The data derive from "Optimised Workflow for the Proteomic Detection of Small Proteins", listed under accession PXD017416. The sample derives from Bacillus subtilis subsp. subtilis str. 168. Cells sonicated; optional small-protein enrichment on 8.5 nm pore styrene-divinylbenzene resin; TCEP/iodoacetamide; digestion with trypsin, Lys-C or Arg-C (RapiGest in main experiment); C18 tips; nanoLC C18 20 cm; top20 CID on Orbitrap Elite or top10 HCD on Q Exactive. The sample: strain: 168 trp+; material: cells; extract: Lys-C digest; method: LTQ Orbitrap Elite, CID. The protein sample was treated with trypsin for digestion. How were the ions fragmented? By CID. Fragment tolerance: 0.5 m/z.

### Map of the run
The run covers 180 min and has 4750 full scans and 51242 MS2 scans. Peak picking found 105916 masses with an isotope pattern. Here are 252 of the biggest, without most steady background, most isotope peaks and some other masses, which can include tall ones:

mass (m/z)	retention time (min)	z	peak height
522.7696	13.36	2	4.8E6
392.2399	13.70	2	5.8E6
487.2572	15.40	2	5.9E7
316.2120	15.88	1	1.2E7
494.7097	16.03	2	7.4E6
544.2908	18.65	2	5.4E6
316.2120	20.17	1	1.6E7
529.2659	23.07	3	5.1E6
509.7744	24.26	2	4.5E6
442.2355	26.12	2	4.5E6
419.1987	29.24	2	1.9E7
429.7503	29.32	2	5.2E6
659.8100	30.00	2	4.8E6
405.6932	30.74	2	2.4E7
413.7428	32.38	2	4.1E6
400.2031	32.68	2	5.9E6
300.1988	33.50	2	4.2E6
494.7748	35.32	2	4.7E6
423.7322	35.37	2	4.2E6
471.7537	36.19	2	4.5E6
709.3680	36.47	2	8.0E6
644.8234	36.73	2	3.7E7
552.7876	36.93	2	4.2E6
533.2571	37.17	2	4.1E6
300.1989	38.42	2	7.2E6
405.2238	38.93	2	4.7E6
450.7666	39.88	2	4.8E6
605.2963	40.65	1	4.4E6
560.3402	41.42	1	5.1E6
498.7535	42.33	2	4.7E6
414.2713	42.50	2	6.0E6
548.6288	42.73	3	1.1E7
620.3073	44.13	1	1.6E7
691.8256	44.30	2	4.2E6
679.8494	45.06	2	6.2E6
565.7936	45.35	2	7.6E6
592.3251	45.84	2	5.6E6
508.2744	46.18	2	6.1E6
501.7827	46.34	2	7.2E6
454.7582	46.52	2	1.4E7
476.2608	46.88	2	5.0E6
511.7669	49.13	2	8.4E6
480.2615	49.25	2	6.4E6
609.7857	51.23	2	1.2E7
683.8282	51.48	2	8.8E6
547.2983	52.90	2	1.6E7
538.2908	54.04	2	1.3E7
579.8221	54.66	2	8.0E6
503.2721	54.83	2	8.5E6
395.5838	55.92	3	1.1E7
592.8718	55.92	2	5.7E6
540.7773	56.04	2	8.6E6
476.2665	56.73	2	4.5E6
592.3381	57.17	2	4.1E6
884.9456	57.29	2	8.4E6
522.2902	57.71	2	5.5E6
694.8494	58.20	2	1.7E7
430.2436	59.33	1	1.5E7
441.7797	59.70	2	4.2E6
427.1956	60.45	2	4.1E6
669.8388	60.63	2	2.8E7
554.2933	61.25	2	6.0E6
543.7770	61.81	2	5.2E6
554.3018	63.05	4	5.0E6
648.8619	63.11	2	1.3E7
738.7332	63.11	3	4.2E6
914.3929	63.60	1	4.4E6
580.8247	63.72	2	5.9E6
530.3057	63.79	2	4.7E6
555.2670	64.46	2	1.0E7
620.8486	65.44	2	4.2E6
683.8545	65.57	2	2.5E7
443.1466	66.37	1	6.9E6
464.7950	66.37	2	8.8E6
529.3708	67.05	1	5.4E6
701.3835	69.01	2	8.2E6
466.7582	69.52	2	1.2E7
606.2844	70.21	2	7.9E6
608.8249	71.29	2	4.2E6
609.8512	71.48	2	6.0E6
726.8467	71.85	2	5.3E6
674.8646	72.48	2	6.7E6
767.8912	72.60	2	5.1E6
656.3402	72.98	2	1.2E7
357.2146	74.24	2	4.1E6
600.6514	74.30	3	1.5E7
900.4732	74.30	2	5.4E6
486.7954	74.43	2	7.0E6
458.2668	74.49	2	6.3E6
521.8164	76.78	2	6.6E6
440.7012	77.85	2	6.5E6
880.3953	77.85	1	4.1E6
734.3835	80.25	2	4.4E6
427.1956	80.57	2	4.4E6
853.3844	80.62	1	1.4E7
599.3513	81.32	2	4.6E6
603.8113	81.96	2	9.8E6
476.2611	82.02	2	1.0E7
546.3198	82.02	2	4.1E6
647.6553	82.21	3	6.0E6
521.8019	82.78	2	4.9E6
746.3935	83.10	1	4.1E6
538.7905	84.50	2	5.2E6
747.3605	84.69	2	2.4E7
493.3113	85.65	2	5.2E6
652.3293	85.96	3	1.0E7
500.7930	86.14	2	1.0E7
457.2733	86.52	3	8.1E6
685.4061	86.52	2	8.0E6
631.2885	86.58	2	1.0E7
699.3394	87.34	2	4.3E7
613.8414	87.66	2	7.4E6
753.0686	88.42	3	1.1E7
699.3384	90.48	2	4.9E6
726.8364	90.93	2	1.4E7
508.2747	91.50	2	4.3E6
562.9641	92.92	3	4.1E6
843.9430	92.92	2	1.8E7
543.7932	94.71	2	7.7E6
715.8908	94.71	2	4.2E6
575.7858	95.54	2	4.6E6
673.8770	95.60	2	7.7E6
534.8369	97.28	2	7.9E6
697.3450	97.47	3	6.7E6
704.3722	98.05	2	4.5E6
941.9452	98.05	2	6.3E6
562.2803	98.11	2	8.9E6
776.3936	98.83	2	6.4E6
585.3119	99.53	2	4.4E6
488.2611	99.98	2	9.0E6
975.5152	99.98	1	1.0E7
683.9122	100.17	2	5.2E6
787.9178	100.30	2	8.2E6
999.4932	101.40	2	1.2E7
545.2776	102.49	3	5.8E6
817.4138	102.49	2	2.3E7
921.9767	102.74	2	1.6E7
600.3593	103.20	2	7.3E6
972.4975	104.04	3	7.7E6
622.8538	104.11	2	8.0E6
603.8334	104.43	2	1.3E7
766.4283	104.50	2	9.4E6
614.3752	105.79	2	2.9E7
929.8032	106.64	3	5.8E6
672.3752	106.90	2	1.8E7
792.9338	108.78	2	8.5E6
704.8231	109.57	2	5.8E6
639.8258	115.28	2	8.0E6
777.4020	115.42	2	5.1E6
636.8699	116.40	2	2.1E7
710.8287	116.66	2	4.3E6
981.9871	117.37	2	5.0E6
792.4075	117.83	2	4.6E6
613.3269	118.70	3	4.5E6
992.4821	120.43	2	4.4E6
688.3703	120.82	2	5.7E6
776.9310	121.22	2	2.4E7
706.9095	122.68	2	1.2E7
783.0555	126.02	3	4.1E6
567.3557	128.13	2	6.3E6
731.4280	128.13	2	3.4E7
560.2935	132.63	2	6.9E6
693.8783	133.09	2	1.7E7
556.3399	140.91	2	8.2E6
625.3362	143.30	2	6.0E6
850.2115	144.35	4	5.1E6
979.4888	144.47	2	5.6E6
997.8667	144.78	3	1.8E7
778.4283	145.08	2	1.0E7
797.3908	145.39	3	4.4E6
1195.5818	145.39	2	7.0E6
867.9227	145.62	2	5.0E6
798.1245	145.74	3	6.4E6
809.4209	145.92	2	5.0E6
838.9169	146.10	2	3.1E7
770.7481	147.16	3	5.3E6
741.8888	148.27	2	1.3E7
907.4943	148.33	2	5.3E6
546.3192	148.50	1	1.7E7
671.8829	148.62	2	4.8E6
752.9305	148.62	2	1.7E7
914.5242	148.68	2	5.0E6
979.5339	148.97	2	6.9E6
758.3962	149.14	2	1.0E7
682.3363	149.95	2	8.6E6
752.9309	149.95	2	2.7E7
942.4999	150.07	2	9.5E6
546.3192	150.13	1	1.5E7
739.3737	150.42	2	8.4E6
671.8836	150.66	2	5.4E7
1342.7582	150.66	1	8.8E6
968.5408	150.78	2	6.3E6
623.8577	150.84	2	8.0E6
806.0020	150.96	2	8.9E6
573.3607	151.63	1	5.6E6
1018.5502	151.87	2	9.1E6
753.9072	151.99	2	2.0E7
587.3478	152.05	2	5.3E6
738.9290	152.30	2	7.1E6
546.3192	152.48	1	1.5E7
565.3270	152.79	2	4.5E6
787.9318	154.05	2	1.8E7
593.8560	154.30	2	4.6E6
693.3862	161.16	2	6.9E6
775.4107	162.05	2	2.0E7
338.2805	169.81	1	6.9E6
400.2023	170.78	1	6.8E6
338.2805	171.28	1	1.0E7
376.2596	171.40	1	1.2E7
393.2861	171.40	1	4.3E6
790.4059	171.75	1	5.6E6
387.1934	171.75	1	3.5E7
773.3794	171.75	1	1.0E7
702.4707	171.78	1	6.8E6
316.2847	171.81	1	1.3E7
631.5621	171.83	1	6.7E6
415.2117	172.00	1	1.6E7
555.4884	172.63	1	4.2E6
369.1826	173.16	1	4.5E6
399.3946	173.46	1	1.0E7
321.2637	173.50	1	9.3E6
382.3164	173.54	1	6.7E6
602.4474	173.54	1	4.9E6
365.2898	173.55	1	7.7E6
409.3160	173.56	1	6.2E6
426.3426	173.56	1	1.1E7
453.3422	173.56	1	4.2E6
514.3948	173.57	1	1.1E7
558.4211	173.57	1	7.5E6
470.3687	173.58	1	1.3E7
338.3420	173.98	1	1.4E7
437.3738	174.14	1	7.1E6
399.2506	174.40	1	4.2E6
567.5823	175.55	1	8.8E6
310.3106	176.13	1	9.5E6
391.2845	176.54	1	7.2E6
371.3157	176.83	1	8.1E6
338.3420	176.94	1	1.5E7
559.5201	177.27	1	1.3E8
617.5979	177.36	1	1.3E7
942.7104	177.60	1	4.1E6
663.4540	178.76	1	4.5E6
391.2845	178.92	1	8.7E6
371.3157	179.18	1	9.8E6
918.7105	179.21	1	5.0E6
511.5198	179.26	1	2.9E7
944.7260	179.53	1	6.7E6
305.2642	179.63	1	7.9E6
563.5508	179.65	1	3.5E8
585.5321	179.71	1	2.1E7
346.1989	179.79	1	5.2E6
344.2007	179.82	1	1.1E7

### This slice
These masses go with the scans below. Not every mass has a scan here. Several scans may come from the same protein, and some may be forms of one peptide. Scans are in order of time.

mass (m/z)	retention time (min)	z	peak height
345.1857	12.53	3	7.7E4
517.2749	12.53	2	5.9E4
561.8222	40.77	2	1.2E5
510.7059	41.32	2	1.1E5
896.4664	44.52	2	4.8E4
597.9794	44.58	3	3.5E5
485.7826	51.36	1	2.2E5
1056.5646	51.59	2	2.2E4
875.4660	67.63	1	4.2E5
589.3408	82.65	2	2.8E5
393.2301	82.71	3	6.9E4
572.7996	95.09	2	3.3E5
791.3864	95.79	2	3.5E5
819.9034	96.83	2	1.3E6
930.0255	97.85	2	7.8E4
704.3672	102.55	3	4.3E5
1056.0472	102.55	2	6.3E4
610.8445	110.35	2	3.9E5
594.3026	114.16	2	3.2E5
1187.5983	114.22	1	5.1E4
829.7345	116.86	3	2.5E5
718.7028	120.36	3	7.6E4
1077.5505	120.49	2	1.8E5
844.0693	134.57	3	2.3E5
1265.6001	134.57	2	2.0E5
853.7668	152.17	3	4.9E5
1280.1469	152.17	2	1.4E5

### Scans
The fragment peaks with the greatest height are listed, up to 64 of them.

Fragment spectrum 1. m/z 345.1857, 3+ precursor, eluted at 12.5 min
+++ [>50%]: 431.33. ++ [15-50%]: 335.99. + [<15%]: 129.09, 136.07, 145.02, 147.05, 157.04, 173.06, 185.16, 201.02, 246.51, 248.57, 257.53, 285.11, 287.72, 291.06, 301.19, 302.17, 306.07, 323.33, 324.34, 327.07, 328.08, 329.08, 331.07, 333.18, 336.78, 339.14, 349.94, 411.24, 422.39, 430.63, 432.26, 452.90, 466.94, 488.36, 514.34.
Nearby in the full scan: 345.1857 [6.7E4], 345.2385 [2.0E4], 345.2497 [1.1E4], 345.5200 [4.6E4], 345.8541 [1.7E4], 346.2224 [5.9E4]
Candidate peptides:
1. TAYPSPGRGK	confident
Source protein: Carbamoyl phosphate synthase pyrimidine-specific small chain (pyrAA, P25993)
Peaks accounted for:
m/z 136.07: immonium Y
m/z 145.02: a2
m/z 173.06: b2
m/z 301.19: y6^2
m/z 335.99: b3
m/z 349.94: y7^2
m/z 431.33: y8^2
m/z 466.94: y9^2
m/z 514.34: y5

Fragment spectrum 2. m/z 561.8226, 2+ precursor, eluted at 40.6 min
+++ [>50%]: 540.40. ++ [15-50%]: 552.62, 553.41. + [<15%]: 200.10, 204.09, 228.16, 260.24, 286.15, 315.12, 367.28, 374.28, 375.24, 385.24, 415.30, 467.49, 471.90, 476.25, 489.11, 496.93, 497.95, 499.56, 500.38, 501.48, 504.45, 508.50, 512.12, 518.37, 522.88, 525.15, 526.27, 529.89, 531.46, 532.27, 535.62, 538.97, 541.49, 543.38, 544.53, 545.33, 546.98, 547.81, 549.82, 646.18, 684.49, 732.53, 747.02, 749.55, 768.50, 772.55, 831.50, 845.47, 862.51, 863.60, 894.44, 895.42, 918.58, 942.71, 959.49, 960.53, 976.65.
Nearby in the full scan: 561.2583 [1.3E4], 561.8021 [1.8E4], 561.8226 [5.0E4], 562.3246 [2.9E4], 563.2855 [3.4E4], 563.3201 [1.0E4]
Candidate peptides:
1. (carb)-HGILRELNK	tentative
Source protein: Carbamoyl phosphate synthase pyrimidine-specific small chain (pyrAA, P25993), if the peptide is right
Peaks accounted for:
m/z 552.62: parent-H2O^2
m/z 862.51: b7
m/z 863.60: b7 13C
m/z 942.71: y8

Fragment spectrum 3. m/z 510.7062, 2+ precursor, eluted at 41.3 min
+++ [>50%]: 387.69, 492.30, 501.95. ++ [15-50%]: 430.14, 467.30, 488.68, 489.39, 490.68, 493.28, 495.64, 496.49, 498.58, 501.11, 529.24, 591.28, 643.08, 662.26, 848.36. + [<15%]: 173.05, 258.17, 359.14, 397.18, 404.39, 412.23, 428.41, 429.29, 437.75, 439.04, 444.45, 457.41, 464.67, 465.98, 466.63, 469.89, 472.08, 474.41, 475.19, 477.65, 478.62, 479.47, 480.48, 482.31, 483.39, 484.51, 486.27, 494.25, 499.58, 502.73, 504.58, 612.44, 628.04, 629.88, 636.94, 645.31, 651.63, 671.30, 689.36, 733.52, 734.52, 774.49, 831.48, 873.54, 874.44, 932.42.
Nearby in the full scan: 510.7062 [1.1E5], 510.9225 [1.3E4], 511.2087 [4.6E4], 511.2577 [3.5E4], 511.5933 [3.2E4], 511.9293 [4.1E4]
Candidate peptides:
1. (carb)-EGEAVC(cam)QNA	fairly confident
Source protein: Carbamoyl phosphate synthase pyrimidine-specific small chain (pyrAA, P25993)
Peaks accounted for:
m/z 173.05: b1
m/z 359.14: b3
m/z 412.23: b4-H2O
m/z 430.14: b4
m/z 475.19: y4-NH3
m/z 492.30: y4
m/z 493.28: y4 13C
m/z 501.95: parent-H2O^2
m/z 529.24: b5
m/z 591.28: y5
m/z 645.31: y6-NH3
m/z 662.26: y6
m/z 671.30: b6-H2O
m/z 689.36: b6
m/z 831.48: y8-NH3
m/z 848.36: y8

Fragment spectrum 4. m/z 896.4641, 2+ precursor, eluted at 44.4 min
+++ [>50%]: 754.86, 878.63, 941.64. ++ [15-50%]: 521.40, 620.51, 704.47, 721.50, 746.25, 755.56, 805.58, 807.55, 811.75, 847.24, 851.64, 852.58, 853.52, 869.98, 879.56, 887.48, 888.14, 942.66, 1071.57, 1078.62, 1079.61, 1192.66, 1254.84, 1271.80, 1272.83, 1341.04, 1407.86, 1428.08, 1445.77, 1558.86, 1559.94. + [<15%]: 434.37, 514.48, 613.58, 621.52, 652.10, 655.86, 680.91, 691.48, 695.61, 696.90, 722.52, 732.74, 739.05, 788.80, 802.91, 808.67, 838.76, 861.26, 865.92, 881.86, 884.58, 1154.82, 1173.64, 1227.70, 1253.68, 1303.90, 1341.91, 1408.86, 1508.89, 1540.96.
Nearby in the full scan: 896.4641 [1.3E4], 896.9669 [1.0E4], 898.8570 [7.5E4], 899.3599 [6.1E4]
Candidate peptides:
1. VALTSQNHGYTVSSISK	confident
Source protein: Carbamoyl phosphate synthase pyrimidine-specific small chain (pyrAA, P25993)
Peaks accounted for:
m/z 434.37: y4
m/z 521.40: y5
m/z 620.51: y6
m/z 704.47: y13^2 or y7-NH3
m/z 721.50: y7
m/z 754.86: y14^2
m/z 811.75: y15^2
m/z 847.24: y16^2
m/z 851.64: b8
m/z 884.58: y8
m/z 887.48: parent-H2O^2
m/z 941.64: y9
m/z 942.66: y9 13C
m/z 1071.57: b10
m/z 1078.62: y10
m/z 1079.61: y10 13C
m/z 1192.66: y11
m/z 1253.68: b12-H2O
m/z 1271.80: b12
m/z 1272.83: b12 13C
m/z 1407.86: y13
m/z 1408.86: y13 13C
m/z 1445.77: b14
m/z 1508.89: y14
m/z 1540.96: b15-H2O
m/z 1558.86: b15
m/z 1559.94: b15 13C

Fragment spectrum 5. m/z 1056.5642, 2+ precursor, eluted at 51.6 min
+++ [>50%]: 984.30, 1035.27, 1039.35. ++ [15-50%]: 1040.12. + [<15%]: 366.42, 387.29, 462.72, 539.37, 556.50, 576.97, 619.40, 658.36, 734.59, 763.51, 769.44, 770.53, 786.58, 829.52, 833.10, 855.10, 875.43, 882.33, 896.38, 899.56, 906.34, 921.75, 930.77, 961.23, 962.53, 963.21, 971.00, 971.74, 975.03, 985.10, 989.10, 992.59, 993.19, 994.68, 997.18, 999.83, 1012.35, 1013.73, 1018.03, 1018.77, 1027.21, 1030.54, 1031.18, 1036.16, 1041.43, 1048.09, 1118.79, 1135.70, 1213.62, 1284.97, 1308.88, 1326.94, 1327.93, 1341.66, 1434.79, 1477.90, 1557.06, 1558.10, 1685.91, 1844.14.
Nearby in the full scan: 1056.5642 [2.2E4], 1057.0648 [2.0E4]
Candidate peptides:
1. (carb)-RLNETELPRNQVSQVSAK	doubtful
Source protein: Carbamoyl phosphate synthase pyrimidine-specific small chain (pyrAA, P25993), if the peptide is right
Peaks accounted for:
m/z 576.97: b9^2
m/z 769.44: b6-NH3
m/z 770.53: b6-NH3 13C
m/z 882.33: b7-NH3
m/z 1213.62: y11
m/z 1326.94: y12
m/z 1327.93: y12 13C
m/z 1557.06: y14
m/z 1558.10: y14 13C
m/z 1685.91: y15

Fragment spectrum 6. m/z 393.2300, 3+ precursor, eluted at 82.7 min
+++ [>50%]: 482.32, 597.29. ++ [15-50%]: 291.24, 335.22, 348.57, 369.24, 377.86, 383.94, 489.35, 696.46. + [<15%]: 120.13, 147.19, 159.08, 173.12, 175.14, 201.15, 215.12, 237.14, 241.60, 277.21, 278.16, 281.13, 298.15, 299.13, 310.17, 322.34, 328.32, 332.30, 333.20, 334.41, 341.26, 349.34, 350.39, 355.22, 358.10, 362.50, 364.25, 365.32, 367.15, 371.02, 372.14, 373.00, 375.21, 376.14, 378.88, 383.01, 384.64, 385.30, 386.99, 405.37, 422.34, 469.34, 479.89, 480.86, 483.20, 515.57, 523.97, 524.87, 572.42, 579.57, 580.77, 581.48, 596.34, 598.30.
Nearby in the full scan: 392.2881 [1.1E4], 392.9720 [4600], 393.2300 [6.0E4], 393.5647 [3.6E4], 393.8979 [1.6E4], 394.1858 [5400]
Candidate peptides:
1. RIVLVDFGMK	confident
Source protein: Carbamoyl phosphate synthase pyrimidine-specific small chain (pyrAA, P25993)
Peaks accounted for:
m/z 120.13: immonium F
m/z 147.19: y1
m/z 241.60: y4^2 or b4^2
m/z 291.24: b5^2
m/z 299.13: y5^2
m/z 335.22: y3
m/z 341.26: a3
m/z 348.57: y6^2 or b6^2
m/z 369.24: b3
m/z 405.37: y7^2
m/z 422.34: b7^2
m/z 482.32: y4
m/z 483.20: y4 13C
m/z 581.48: b5
m/z 597.29: y5
m/z 598.30: y5 13C
m/z 696.46: b6 or y6

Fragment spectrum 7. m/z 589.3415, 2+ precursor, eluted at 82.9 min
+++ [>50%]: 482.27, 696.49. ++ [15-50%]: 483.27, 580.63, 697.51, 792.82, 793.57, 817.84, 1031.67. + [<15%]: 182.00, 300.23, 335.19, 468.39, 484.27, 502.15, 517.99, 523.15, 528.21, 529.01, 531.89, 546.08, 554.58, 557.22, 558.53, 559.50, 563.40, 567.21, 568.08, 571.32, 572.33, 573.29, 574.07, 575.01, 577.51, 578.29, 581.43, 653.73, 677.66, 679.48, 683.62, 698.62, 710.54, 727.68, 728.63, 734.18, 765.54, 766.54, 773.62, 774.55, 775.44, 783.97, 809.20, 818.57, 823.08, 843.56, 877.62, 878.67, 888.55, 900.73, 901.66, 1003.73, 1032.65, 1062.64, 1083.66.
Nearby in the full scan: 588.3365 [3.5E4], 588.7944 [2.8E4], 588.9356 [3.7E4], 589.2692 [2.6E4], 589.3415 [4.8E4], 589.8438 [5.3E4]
Candidate peptides:
1. RIVLVDFGMK	confident
Source protein: Carbamoyl phosphate synthase pyrimidine-specific small chain (pyrAA, P25993)
Peaks accounted for:
m/z 335.19: y3
m/z 482.27: y4
m/z 483.27: y4 13C
m/z 563.40: b5-H2O
m/z 580.63: parent-H2O^2
m/z 696.49: y6 or b6
m/z 843.56: b7
m/z 900.73: b8
m/z 901.66: b8 13C
m/z 1031.67: b9
m/z 1032.65: b9 13C

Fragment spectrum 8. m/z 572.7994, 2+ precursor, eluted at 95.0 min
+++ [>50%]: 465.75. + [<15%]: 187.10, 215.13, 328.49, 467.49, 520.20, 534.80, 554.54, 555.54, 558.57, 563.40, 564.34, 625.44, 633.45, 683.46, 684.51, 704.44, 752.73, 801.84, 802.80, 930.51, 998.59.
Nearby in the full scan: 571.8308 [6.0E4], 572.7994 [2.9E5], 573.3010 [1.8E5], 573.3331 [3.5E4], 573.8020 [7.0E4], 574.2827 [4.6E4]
Candidate peptides:
1. DVPEAIEMIK	confident
Source protein: Carbamoyl phosphate synthase pyrimidine-specific small chain (pyrAA, P25993)
Peaks accounted for:
m/z 187.10: a2
m/z 215.13: b2
m/z 465.75: y8^2
m/z 930.51: y8
m/z 998.59: b9

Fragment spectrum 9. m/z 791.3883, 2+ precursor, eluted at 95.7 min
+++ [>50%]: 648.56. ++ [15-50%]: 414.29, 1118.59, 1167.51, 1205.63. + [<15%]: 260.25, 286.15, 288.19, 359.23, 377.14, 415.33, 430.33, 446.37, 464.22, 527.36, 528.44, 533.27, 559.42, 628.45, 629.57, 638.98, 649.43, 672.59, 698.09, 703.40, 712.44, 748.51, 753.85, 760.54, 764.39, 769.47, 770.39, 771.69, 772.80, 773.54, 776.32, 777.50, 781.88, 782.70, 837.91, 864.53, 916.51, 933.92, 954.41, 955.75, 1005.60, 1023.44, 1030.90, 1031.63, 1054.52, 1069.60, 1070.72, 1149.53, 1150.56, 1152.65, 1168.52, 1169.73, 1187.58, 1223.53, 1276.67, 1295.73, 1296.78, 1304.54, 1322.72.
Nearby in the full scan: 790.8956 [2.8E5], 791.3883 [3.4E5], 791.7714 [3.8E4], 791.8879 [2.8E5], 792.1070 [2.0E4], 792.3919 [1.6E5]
Candidate peptides:
1. GTFASSDEDIEAVLK	confident
Source protein: Carbamoyl phosphate synthase pyrimidine-specific small chain (pyrAA, P25993)
Peaks accounted for:
m/z 260.25: y2
m/z 288.19: b3-H2O
m/z 377.14: b4
m/z 430.33: y4
m/z 446.37: b5-H2O
m/z 464.22: b5
m/z 533.27: b6-H2O
m/z 559.42: y5
m/z 672.59: y6
m/z 712.44: y13^2
m/z 769.47: y7-H2O
m/z 916.51: y8
m/z 1005.60: b10-H2O
m/z 1023.44: b10
m/z 1031.63: y9
m/z 1118.59: y10
m/z 1152.65: b11
m/z 1187.58: y11-H2O
m/z 1205.63: y11
m/z 1223.53: b12
m/z 1276.67: y12
m/z 1304.54: b13-H2O
m/z 1322.72: b13

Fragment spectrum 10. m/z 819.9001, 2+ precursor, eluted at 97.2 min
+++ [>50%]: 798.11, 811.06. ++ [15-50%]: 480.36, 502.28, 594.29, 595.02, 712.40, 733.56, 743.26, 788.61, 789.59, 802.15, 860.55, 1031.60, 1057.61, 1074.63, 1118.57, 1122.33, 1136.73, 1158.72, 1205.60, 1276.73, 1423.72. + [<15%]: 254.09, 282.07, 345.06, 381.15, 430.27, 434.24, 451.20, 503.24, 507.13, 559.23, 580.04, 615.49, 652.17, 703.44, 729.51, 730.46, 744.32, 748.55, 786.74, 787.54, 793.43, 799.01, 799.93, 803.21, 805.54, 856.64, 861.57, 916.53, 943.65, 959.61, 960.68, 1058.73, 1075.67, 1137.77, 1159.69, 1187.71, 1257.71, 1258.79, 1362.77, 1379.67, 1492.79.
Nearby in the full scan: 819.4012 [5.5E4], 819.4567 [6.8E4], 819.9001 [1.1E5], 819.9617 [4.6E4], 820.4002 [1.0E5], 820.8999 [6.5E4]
Compared with scan 9, the neutral mass is about 57.02 Da heavier. Shared peaks include scan 9's y4, y5, y8, y9, y10, y11, y12 and y13^2. Moved by the same mass: that scan's b4 to 434.24, b13 to 1379.67.
Candidate peptides:
1. (cam)-GTFASSDEDIEAVLK	tentative
Source protein: Carbamoyl phosphate synthase pyrimidine-specific small chain (pyrAA, P25993), if the peptide is right
Peaks accounted for:
m/z 345.06: b3-H2O
m/z 430.27: y4
m/z 434.24: b4
m/z 559.23: y5
m/z 594.29: y11-H2O^2
m/z 703.44: y13-H2O^2
m/z 712.40: y13^2
m/z 787.54: y7
m/z 811.06: parent-H2O^2
m/z 916.53: y8
m/z 1031.60: y9
m/z 1118.57: y10
m/z 1187.71: y11-H2O
m/z 1205.60: y11
m/z 1276.73: y12
m/z 1379.67: b13
m/z 1423.72: y13
m/z 1492.79: b14

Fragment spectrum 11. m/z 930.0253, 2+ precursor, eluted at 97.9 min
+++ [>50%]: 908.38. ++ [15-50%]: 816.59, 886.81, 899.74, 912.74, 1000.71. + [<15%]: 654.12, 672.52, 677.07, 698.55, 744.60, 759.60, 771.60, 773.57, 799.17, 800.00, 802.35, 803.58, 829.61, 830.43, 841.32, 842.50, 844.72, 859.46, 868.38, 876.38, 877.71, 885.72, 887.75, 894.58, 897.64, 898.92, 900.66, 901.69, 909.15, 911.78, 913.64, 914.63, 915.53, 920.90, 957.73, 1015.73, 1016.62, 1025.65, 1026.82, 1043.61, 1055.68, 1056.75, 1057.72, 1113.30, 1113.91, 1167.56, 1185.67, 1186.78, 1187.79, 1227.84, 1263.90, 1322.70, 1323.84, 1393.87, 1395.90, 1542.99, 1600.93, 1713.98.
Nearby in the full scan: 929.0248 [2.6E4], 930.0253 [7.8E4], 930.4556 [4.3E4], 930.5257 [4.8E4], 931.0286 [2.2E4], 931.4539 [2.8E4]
Candidate peptides: unknown

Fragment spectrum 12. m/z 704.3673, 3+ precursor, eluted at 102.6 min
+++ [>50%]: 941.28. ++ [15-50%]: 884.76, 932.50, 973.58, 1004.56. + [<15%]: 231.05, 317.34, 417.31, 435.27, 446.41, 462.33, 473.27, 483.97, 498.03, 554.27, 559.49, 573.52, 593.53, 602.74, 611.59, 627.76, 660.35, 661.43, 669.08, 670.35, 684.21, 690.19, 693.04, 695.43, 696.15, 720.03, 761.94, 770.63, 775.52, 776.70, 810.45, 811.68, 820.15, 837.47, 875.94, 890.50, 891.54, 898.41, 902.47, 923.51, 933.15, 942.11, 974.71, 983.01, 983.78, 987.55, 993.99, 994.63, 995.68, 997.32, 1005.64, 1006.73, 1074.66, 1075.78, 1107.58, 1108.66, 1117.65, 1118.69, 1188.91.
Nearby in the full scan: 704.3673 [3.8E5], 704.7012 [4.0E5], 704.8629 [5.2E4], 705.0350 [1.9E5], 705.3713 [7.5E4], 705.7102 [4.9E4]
Candidate peptides:
1. TELEVTHIAINDDTIEGLK	confident
Source protein: Carbamoyl phosphate synthase pyrimidine-specific small chain (pyrAA, P25993)
Peaks accounted for:
m/z 317.34: y3
m/z 446.41: y4
m/z 462.33: b8^2
m/z 473.27: b4
m/z 669.08: b12^2
m/z 720.03: y13^2
m/z 770.63: y14^2
m/z 775.52: y7
m/z 776.70: y7 13C
m/z 810.45: b7
m/z 820.15: y15^2
m/z 884.76: y16^2
m/z 890.50: y8
m/z 891.54: y8 13C
m/z 923.51: b8
m/z 941.28: y17^2
m/z 983.01: b18^2
m/z 987.55: y9-NH3
m/z 994.63: b9
m/z 995.68: b9 13C
m/z 1004.56: y9
m/z 1107.58: b10
m/z 1108.66: b10 13C
m/z 1117.65: y10
m/z 1118.69: y10 13C

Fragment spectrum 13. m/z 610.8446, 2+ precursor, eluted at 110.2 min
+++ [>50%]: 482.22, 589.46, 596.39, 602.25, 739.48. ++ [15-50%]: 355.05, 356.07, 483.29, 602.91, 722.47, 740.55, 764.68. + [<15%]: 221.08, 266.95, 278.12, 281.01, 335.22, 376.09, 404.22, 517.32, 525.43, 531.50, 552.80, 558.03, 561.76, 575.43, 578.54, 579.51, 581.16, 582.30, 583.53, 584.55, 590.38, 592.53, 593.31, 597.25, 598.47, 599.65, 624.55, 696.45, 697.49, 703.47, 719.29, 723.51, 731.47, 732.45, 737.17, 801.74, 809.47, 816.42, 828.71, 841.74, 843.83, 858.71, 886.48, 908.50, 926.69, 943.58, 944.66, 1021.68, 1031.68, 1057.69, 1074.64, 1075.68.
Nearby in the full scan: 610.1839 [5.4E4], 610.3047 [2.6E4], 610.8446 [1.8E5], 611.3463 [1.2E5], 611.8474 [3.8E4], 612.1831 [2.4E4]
Relative to scan 7, the neutral mass is about 43.01 Da heavier. Recurring here: that scan's y3 and y4. Moved by the same mass: scan 7's b7 to 886.48, b8 to 943.58, b9 to 1074.64.
Candidate peptides:
1. (carb)-RIVLVDFGMK	leaning
Source protein: Carbamoyl phosphate synthase pyrimidine-specific small chain (pyrAA, P25993), if the peptide is right
Peaks accounted for:
m/z 278.12: y2
m/z 335.22: y3
m/z 482.22: y4
m/z 483.29: y4 13C
m/z 525.43: b4
m/z 602.25: parent-H2O^2
m/z 624.55: b5
m/z 696.45: y6
m/z 697.49: y6 13C
m/z 722.47: b6-NH3
m/z 723.51: b6-NH3 13C
m/z 739.48: b6
m/z 740.55: b6 13C
m/z 809.47: y7
m/z 886.48: b7
m/z 908.50: y8
m/z 943.58: b8
m/z 944.66: b8 13C
m/z 1021.68: y9
m/z 1057.69: b9-NH3
m/z 1074.64: b9
m/z 1075.68: b9 13C

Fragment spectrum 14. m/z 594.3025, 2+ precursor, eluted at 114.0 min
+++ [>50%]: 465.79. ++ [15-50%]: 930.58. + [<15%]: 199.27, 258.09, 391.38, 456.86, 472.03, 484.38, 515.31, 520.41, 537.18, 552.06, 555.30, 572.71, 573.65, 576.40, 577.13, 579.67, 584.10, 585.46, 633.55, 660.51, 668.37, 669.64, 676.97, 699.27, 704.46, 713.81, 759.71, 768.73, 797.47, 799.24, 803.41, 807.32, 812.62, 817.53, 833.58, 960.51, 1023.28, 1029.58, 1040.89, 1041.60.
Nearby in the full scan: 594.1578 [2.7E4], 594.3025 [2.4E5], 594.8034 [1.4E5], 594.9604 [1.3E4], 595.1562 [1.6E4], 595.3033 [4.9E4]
Relative to scan 8, the neutral mass is about 43.01 Da heavier. Shared peaks include that scan's y8 and y8^2. Shifted by that mass: scan 8's b2 to 258.09, b9 to 1041.60.
Candidate peptides:
1. (carb)-DVPEAIEMIK	fairly confident
Source protein: Carbamoyl phosphate synthase pyrimidine-specific small chain (pyrAA, P25993)
Peaks accounted for:
m/z 258.09: b2
m/z 391.38: y3
m/z 465.79: y8^2
m/z 515.31: y9^2
m/z 520.41: y4
m/z 555.30: b5
m/z 585.46: parent-H2O^2
m/z 633.55: y5
m/z 668.37: b6
m/z 704.46: y6
m/z 797.47: b7
m/z 930.58: y8
m/z 1041.60: b9

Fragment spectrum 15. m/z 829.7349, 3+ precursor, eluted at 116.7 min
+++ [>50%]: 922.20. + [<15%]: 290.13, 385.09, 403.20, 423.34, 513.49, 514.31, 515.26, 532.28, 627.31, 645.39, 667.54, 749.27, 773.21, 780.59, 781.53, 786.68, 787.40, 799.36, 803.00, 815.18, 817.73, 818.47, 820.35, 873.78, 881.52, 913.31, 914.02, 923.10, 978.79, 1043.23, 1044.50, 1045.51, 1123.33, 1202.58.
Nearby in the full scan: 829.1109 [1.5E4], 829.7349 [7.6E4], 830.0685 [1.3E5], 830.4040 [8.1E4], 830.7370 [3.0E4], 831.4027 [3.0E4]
Candidate peptides:
1. ELC(cam)ELPSNWRSAYTLDEYLK	confident
Source protein: Carbamoyl phosphate synthase pyrimidine-specific small chain (pyrAA, P25993)
Peaks accounted for:
m/z 385.09: b3-H2O
m/z 403.20: b3
m/z 514.31: b4-H2O
m/z 515.26: b4-H2O 13C
m/z 532.28: b4
m/z 627.31: b5-H2O
m/z 645.39: b5
m/z 749.27: y18^3
m/z 780.59: y6
m/z 781.53: y6 13C
m/z 873.78: y14^2
m/z 922.20: y15^2
m/z 978.79: y16^2
m/z 1043.23: y17^2
m/z 1044.50: y8
m/z 1045.51: y8 13C
m/z 1123.33: y18^2

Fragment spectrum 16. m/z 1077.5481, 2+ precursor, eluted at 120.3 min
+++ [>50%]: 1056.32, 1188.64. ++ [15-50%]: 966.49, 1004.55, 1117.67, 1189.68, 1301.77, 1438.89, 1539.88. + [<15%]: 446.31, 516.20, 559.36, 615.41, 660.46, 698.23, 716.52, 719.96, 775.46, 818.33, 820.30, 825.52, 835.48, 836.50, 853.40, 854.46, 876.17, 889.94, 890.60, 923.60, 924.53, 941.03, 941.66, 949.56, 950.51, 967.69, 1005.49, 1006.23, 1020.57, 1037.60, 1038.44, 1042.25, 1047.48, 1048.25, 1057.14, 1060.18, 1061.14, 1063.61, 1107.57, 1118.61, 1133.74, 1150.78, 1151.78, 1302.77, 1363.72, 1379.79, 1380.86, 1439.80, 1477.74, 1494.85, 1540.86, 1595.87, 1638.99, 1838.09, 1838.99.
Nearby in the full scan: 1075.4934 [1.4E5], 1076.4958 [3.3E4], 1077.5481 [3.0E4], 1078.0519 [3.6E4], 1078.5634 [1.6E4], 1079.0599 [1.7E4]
Relative to scan 12, the neutral mass is about 43.00 Da heavier. The peaks in common include that scan's y4, y7, y8, y9, y10, y13^2 and y17^2. Shifted by that mass: scan 12's b4 to 516.20, b7 to 853.40, b8 to 966.49, b9 to 1037.60, b10 to 1150.78.
Candidate peptides:
1. (carb)-TELEVTHIAINDDTIEGLK	fairly confident
Source protein: Carbamoyl phosphate synthase pyrimidine-specific small chain (pyrAA, P25993)
Peaks accounted for:
m/z 446.31: y4
m/z 516.20: b4
m/z 559.36: y5
m/z 615.41: b5
m/z 660.46: y6
m/z 716.52: b6
m/z 719.96: y13^2
m/z 775.46: y7
m/z 825.52: a7
m/z 835.48: b7-H2O
m/z 836.50: b7-H2O 13C
m/z 853.40: b7
m/z 854.46: b7 13C
m/z 890.60: y8
m/z 941.03: y17^2
m/z 949.56: b8-NH3
m/z 950.51: b8-NH3 13C
m/z 966.49: b8
m/z 1004.55: y9
m/z 1005.49: y9 13C
m/z 1020.57: b9-NH3
m/z 1037.60: b9
m/z 1038.44: b9 13C
m/z 1117.67: y10
m/z 1118.61: y10 13C
m/z 1150.78: b10
m/z 1151.78: b10 13C
m/z 1188.64: y11
m/z 1189.68: y11 13C
m/z 1301.77: y12
m/z 1302.77: y12 13C
m/z 1379.79: b12
m/z 1380.86: b12 13C
m/z 1438.89: y13
m/z 1439.80: y13 13C
m/z 1477.74: b13-NH3
m/z 1494.85: b13
m/z 1539.88: y14
m/z 1540.86: y14 13C
m/z 1595.87: b14
m/z 1638.99: y15
m/z 1838.09: b16
m/z 1838.99: b16 13C

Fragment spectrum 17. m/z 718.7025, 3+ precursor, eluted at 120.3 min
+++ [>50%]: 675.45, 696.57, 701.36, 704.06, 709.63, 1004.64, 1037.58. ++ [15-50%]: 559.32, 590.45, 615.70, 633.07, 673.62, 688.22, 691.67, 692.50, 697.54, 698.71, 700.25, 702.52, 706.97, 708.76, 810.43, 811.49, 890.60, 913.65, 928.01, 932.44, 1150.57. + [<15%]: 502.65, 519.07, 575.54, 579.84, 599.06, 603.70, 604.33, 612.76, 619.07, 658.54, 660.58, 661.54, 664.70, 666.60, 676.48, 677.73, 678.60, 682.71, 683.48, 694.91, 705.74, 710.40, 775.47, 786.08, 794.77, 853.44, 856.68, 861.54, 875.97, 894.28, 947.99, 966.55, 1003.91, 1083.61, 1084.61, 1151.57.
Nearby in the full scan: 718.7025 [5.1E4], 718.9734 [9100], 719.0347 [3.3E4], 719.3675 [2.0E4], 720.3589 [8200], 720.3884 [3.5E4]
The same neutral mass as scan 16, in a different charge state and at about the same time. Recurring here: scan 16's b7, b8, b9, b10, y6, y7 and y8.
Candidate peptides:
1. (carb)-TELEVTHIAINDDTIEGLK	leaning
Source protein: Carbamoyl phosphate synthase pyrimidine-specific small chain (pyrAA, P25993), if the peptide is right
Peaks accounted for:
m/z 559.32: y5 or y10^2
m/z 633.07: b11^2
m/z 660.58: y6
m/z 775.47: y7
m/z 853.44: b7
m/z 890.60: y8
m/z 947.99: b17^2
m/z 966.55: b8
m/z 1004.64: y9 or b18^2
m/z 1037.58: b9
m/z 1150.57: b10
m/z 1151.57: b10 13C

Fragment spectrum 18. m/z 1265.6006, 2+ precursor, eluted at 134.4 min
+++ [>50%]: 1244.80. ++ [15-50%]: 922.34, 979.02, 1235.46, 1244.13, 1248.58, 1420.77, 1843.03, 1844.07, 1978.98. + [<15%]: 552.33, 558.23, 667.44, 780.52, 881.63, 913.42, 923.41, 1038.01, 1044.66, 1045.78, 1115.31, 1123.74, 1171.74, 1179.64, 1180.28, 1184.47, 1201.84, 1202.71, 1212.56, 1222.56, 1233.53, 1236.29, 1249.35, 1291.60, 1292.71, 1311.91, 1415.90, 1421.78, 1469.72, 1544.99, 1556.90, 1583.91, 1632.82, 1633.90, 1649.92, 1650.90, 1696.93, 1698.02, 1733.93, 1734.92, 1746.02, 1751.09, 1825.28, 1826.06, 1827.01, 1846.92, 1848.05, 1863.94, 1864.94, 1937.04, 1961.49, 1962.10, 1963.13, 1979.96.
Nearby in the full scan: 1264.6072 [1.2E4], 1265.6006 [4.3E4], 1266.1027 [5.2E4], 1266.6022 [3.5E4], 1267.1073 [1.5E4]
Compared with scan 15, this peptide measures about 43.00 Da heavier. Recurring here: that scan's y6, y8 and y15^2.
Candidate peptides:
1. (carb)-ELC(cam)ELPSNWRSAYTLDEYLK	fairly confident
Source protein: Carbamoyl phosphate synthase pyrimidine-specific small chain (pyrAA, P25993)
Peaks accounted for:
m/z 552.33: y4
m/z 667.44: y5
m/z 780.52: y6
m/z 881.63: y7
m/z 922.34: y15^2
m/z 1044.66: y8
m/z 1179.64: y19^2
m/z 1202.71: y10
m/z 1469.72: b12-NH3
m/z 1544.99: y12
m/z 1632.82: b13-NH3
m/z 1633.90: b13-NH3 13C
m/z 1649.92: b13
m/z 1650.90: b13 13C
m/z 1733.93: b14-NH3
m/z 1734.92: b14-NH3 13C
m/z 1746.02: y14
m/z 1826.06: y15-NH3
m/z 1827.01: y15-NH3 13C
m/z 1843.03: y15
m/z 1844.07: y15 13C
m/z 1846.92: b15-NH3
m/z 1848.05: b15-NH3 13C
m/z 1863.94: b15
m/z 1864.94: b15 13C
m/z 1962.10: b16-NH3
m/z 1963.13: b16-NH3 13C
m/z 1978.98: b16
m/z 1979.96: b16 13C

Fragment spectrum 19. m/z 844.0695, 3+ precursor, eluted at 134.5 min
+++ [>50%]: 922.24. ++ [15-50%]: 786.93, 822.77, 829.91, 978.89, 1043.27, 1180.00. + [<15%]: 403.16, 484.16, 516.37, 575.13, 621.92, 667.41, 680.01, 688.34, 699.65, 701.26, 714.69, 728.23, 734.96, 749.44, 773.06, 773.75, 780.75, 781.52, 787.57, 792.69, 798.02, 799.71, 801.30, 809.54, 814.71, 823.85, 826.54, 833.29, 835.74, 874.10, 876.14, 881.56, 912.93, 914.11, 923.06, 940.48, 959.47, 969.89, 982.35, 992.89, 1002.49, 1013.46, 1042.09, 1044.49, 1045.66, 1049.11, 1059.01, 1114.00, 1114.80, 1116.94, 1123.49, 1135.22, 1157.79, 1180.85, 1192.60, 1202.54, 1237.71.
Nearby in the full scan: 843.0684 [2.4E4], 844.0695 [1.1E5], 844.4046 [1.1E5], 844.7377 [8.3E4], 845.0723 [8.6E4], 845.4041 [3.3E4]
The same neutral mass as scan 18, at another charge and at about the same time. Recurring here: scan 18's y5, y7, y10, y15^2 and y19^2.
Candidate peptides:
1. (carb)-ELC(cam)ELPSNWRSAYTLDEYLK	fairly confident
Source protein: Carbamoyl phosphate synthase pyrimidine-specific small chain (pyrAA, P25993)
Peaks accounted for:
m/z 575.13: b4
m/z 667.41: y5
m/z 680.01: y11^2
m/z 688.34: b5
m/z 773.06: y12^2
m/z 786.93: y19^3
m/z 829.91: y13^2
m/z 881.56: y7
m/z 912.93: y15-H2O^2
m/z 922.24: y15^2
m/z 978.89: y16^2
m/z 1043.27: y17^2
m/z 1123.49: y18^2
m/z 1180.00: y19^2
m/z 1192.60: b19^2
m/z 1202.54: y10

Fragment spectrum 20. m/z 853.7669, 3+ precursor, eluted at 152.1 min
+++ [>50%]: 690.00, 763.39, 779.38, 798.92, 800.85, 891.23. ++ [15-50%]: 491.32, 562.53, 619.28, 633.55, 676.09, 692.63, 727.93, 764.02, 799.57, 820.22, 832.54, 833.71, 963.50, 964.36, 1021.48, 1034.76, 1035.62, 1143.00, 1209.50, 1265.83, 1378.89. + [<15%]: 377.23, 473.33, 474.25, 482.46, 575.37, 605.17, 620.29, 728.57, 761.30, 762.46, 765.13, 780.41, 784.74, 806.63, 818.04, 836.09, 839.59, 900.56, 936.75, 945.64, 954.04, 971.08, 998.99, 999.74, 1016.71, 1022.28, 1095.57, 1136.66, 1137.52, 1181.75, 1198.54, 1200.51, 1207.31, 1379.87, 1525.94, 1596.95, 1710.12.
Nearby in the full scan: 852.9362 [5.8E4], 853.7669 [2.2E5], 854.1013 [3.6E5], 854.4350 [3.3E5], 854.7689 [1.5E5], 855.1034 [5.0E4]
Candidate peptides:
1. (carb)-VPLFGIC(cam)LGHQLFALAC(cam)GANTEK	leaning
Source protein: Carbamoyl phosphate synthase pyrimidine-specific small chain (pyrAA, P25993), if the peptide is right
Peaks accounted for:
m/z 377.23: y3
m/z 473.33: y4-H2O
m/z 491.32: y4
m/z 562.53: y5
m/z 619.28: y6
m/z 620.29: y6 13C
m/z 633.55: b11^2
m/z 690.00: b12^2
m/z 761.30: y7-H2O
m/z 763.39: b13^2
m/z 779.38: y7
m/z 798.92: b14^2
m/z 806.63: y22^3
m/z 832.54: y8-H2O
m/z 891.23: b16^2
m/z 936.75: y17-H2O^2
m/z 963.50: y9
m/z 964.36: y9 13C
m/z 971.08: b17^2
m/z 999.74: b18^2
m/z 1016.71: y10-H2O
m/z 1034.76: y10
m/z 1035.62: y10 13C
m/z 1143.00: b21^2
m/z 1181.75: y11
m/z 1207.31: b22^2
m/z 1209.50: y22^2
m/z 1265.83: b11
m/z 1378.89: b12
m/z 1379.87: b12 13C
m/z 1525.94: b13
m/z 1596.95: b14
m/z 1710.12: b15

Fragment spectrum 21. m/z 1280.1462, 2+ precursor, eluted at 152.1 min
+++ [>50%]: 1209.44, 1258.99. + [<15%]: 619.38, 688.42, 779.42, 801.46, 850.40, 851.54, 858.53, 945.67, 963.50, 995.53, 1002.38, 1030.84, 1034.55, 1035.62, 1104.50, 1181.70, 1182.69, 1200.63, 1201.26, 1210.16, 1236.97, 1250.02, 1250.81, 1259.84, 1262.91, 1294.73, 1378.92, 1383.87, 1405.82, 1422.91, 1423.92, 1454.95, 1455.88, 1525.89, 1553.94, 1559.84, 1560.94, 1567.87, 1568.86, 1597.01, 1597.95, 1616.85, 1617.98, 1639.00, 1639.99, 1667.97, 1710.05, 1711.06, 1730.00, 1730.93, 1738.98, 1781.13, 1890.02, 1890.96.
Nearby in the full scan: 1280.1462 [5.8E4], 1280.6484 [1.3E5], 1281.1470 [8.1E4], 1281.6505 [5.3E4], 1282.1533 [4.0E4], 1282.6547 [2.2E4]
Candidate peptides:
1. (carb)-VPLFGIC(cam)LGHQLFALAC(cam)GANTEK	fairly confident
Source protein: Carbamoyl phosphate synthase pyrimidine-specific small chain (pyrAA, P25993)
Peaks accounted for:
m/z 619.38: y6
m/z 779.42: y7
m/z 850.40: y8
m/z 851.54: y8 13C
m/z 963.50: y9
m/z 1034.55: y10
m/z 1035.62: y10 13C
m/z 1181.70: y11
m/z 1182.69: y11 13C
m/z 1209.44: y22^2
m/z 1294.73: y12
m/z 1378.92: b12
m/z 1422.91: y13
m/z 1423.92: y13 13C
m/z 1525.89: b13
m/z 1559.84: y14
m/z 1560.94: y14 13C
m/z 1597.01: b14
m/z 1597.95: b14 13C
m/z 1616.85: y15
m/z 1617.98: y15 13C
m/z 1710.05: b15
m/z 1711.06: b15 13C
m/z 1730.00: y16
m/z 1730.93: y16 13C
m/z 1781.13: b16
m/z 1890.02: y17
m/z 1890.96: y17 13C

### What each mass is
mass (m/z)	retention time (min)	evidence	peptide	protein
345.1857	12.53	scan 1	TAYPSPGRGK	pyrAA
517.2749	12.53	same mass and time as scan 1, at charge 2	TAYPSPGRGK	pyrAA
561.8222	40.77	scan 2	(carb)-HGILRELNK (only a guess)	pyrAA, if the peptide is right
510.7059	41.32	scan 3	(carb)-EGEAVC(cam)QNA	pyrAA
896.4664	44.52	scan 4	VALTSQNHGYTVSSISK	pyrAA
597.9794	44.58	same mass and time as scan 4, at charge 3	VALTSQNHGYTVSSISK	pyrAA
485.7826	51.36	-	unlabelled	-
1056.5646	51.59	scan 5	(carb)-RLNETELPRNQVSQVSAK (only a guess)	pyrAA, if the peptide is right
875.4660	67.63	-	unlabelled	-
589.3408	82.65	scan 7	RIVLVDFGMK	pyrAA
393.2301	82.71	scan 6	RIVLVDFGMK	pyrAA
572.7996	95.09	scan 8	DVPEAIEMIK	pyrAA
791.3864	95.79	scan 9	GTFASSDEDIEAVLK	pyrAA
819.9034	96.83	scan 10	(cam)-GTFASSDEDIEAVLK (uncertain)	pyrAA, if the peptide is right
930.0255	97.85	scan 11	unlabelled	-
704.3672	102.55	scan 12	TELEVTHIAINDDTIEGLK	pyrAA
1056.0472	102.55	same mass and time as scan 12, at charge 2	TELEVTHIAINDDTIEGLK	pyrAA
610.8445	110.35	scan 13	(carb)-RIVLVDFGMK (uncertain)	pyrAA, if the peptide is right
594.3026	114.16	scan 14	(carb)-DVPEAIEMIK	pyrAA
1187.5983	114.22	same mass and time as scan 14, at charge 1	(carb)-DVPEAIEMIK	pyrAA
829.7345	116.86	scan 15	ELC(cam)ELPSNWRSAYTLDEYLK	pyrAA
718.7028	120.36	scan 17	(carb)-TELEVTHIAINDDTIEGLK (uncertain)	pyrAA, if the peptide is right
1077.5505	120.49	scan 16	(carb)-TELEVTHIAINDDTIEGLK	pyrAA
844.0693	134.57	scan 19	(carb)-ELC(cam)ELPSNWRSAYTLDEYLK	pyrAA
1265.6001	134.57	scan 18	(carb)-ELC(cam)ELPSNWRSAYTLDEYLK	pyrAA
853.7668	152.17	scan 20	(carb)-VPLFGIC(cam)LGHQLFALAC(cam)GANTEK (uncertain)	pyrAA, if the peptide is right
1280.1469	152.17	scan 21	(carb)-VPLFGIC(cam)LGHQLFALAC(cam)GANTEK	pyrAA

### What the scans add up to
- Scans 1, 3, 4, 6, 7, 8, 9, 12, 14, 15, 16, 18, 19 and 21: 9 peptides of Carbamoyl phosphate synthase pyrimidine-specific small chain (pyrAA, P25993). These scans cover residues 82-101, 128-142, 161-180, 225-234, 240-262, 282-317 and 356-364 of its 364 residues. Scans 2, 5, 10, 13, 17 and 20 may belong here too.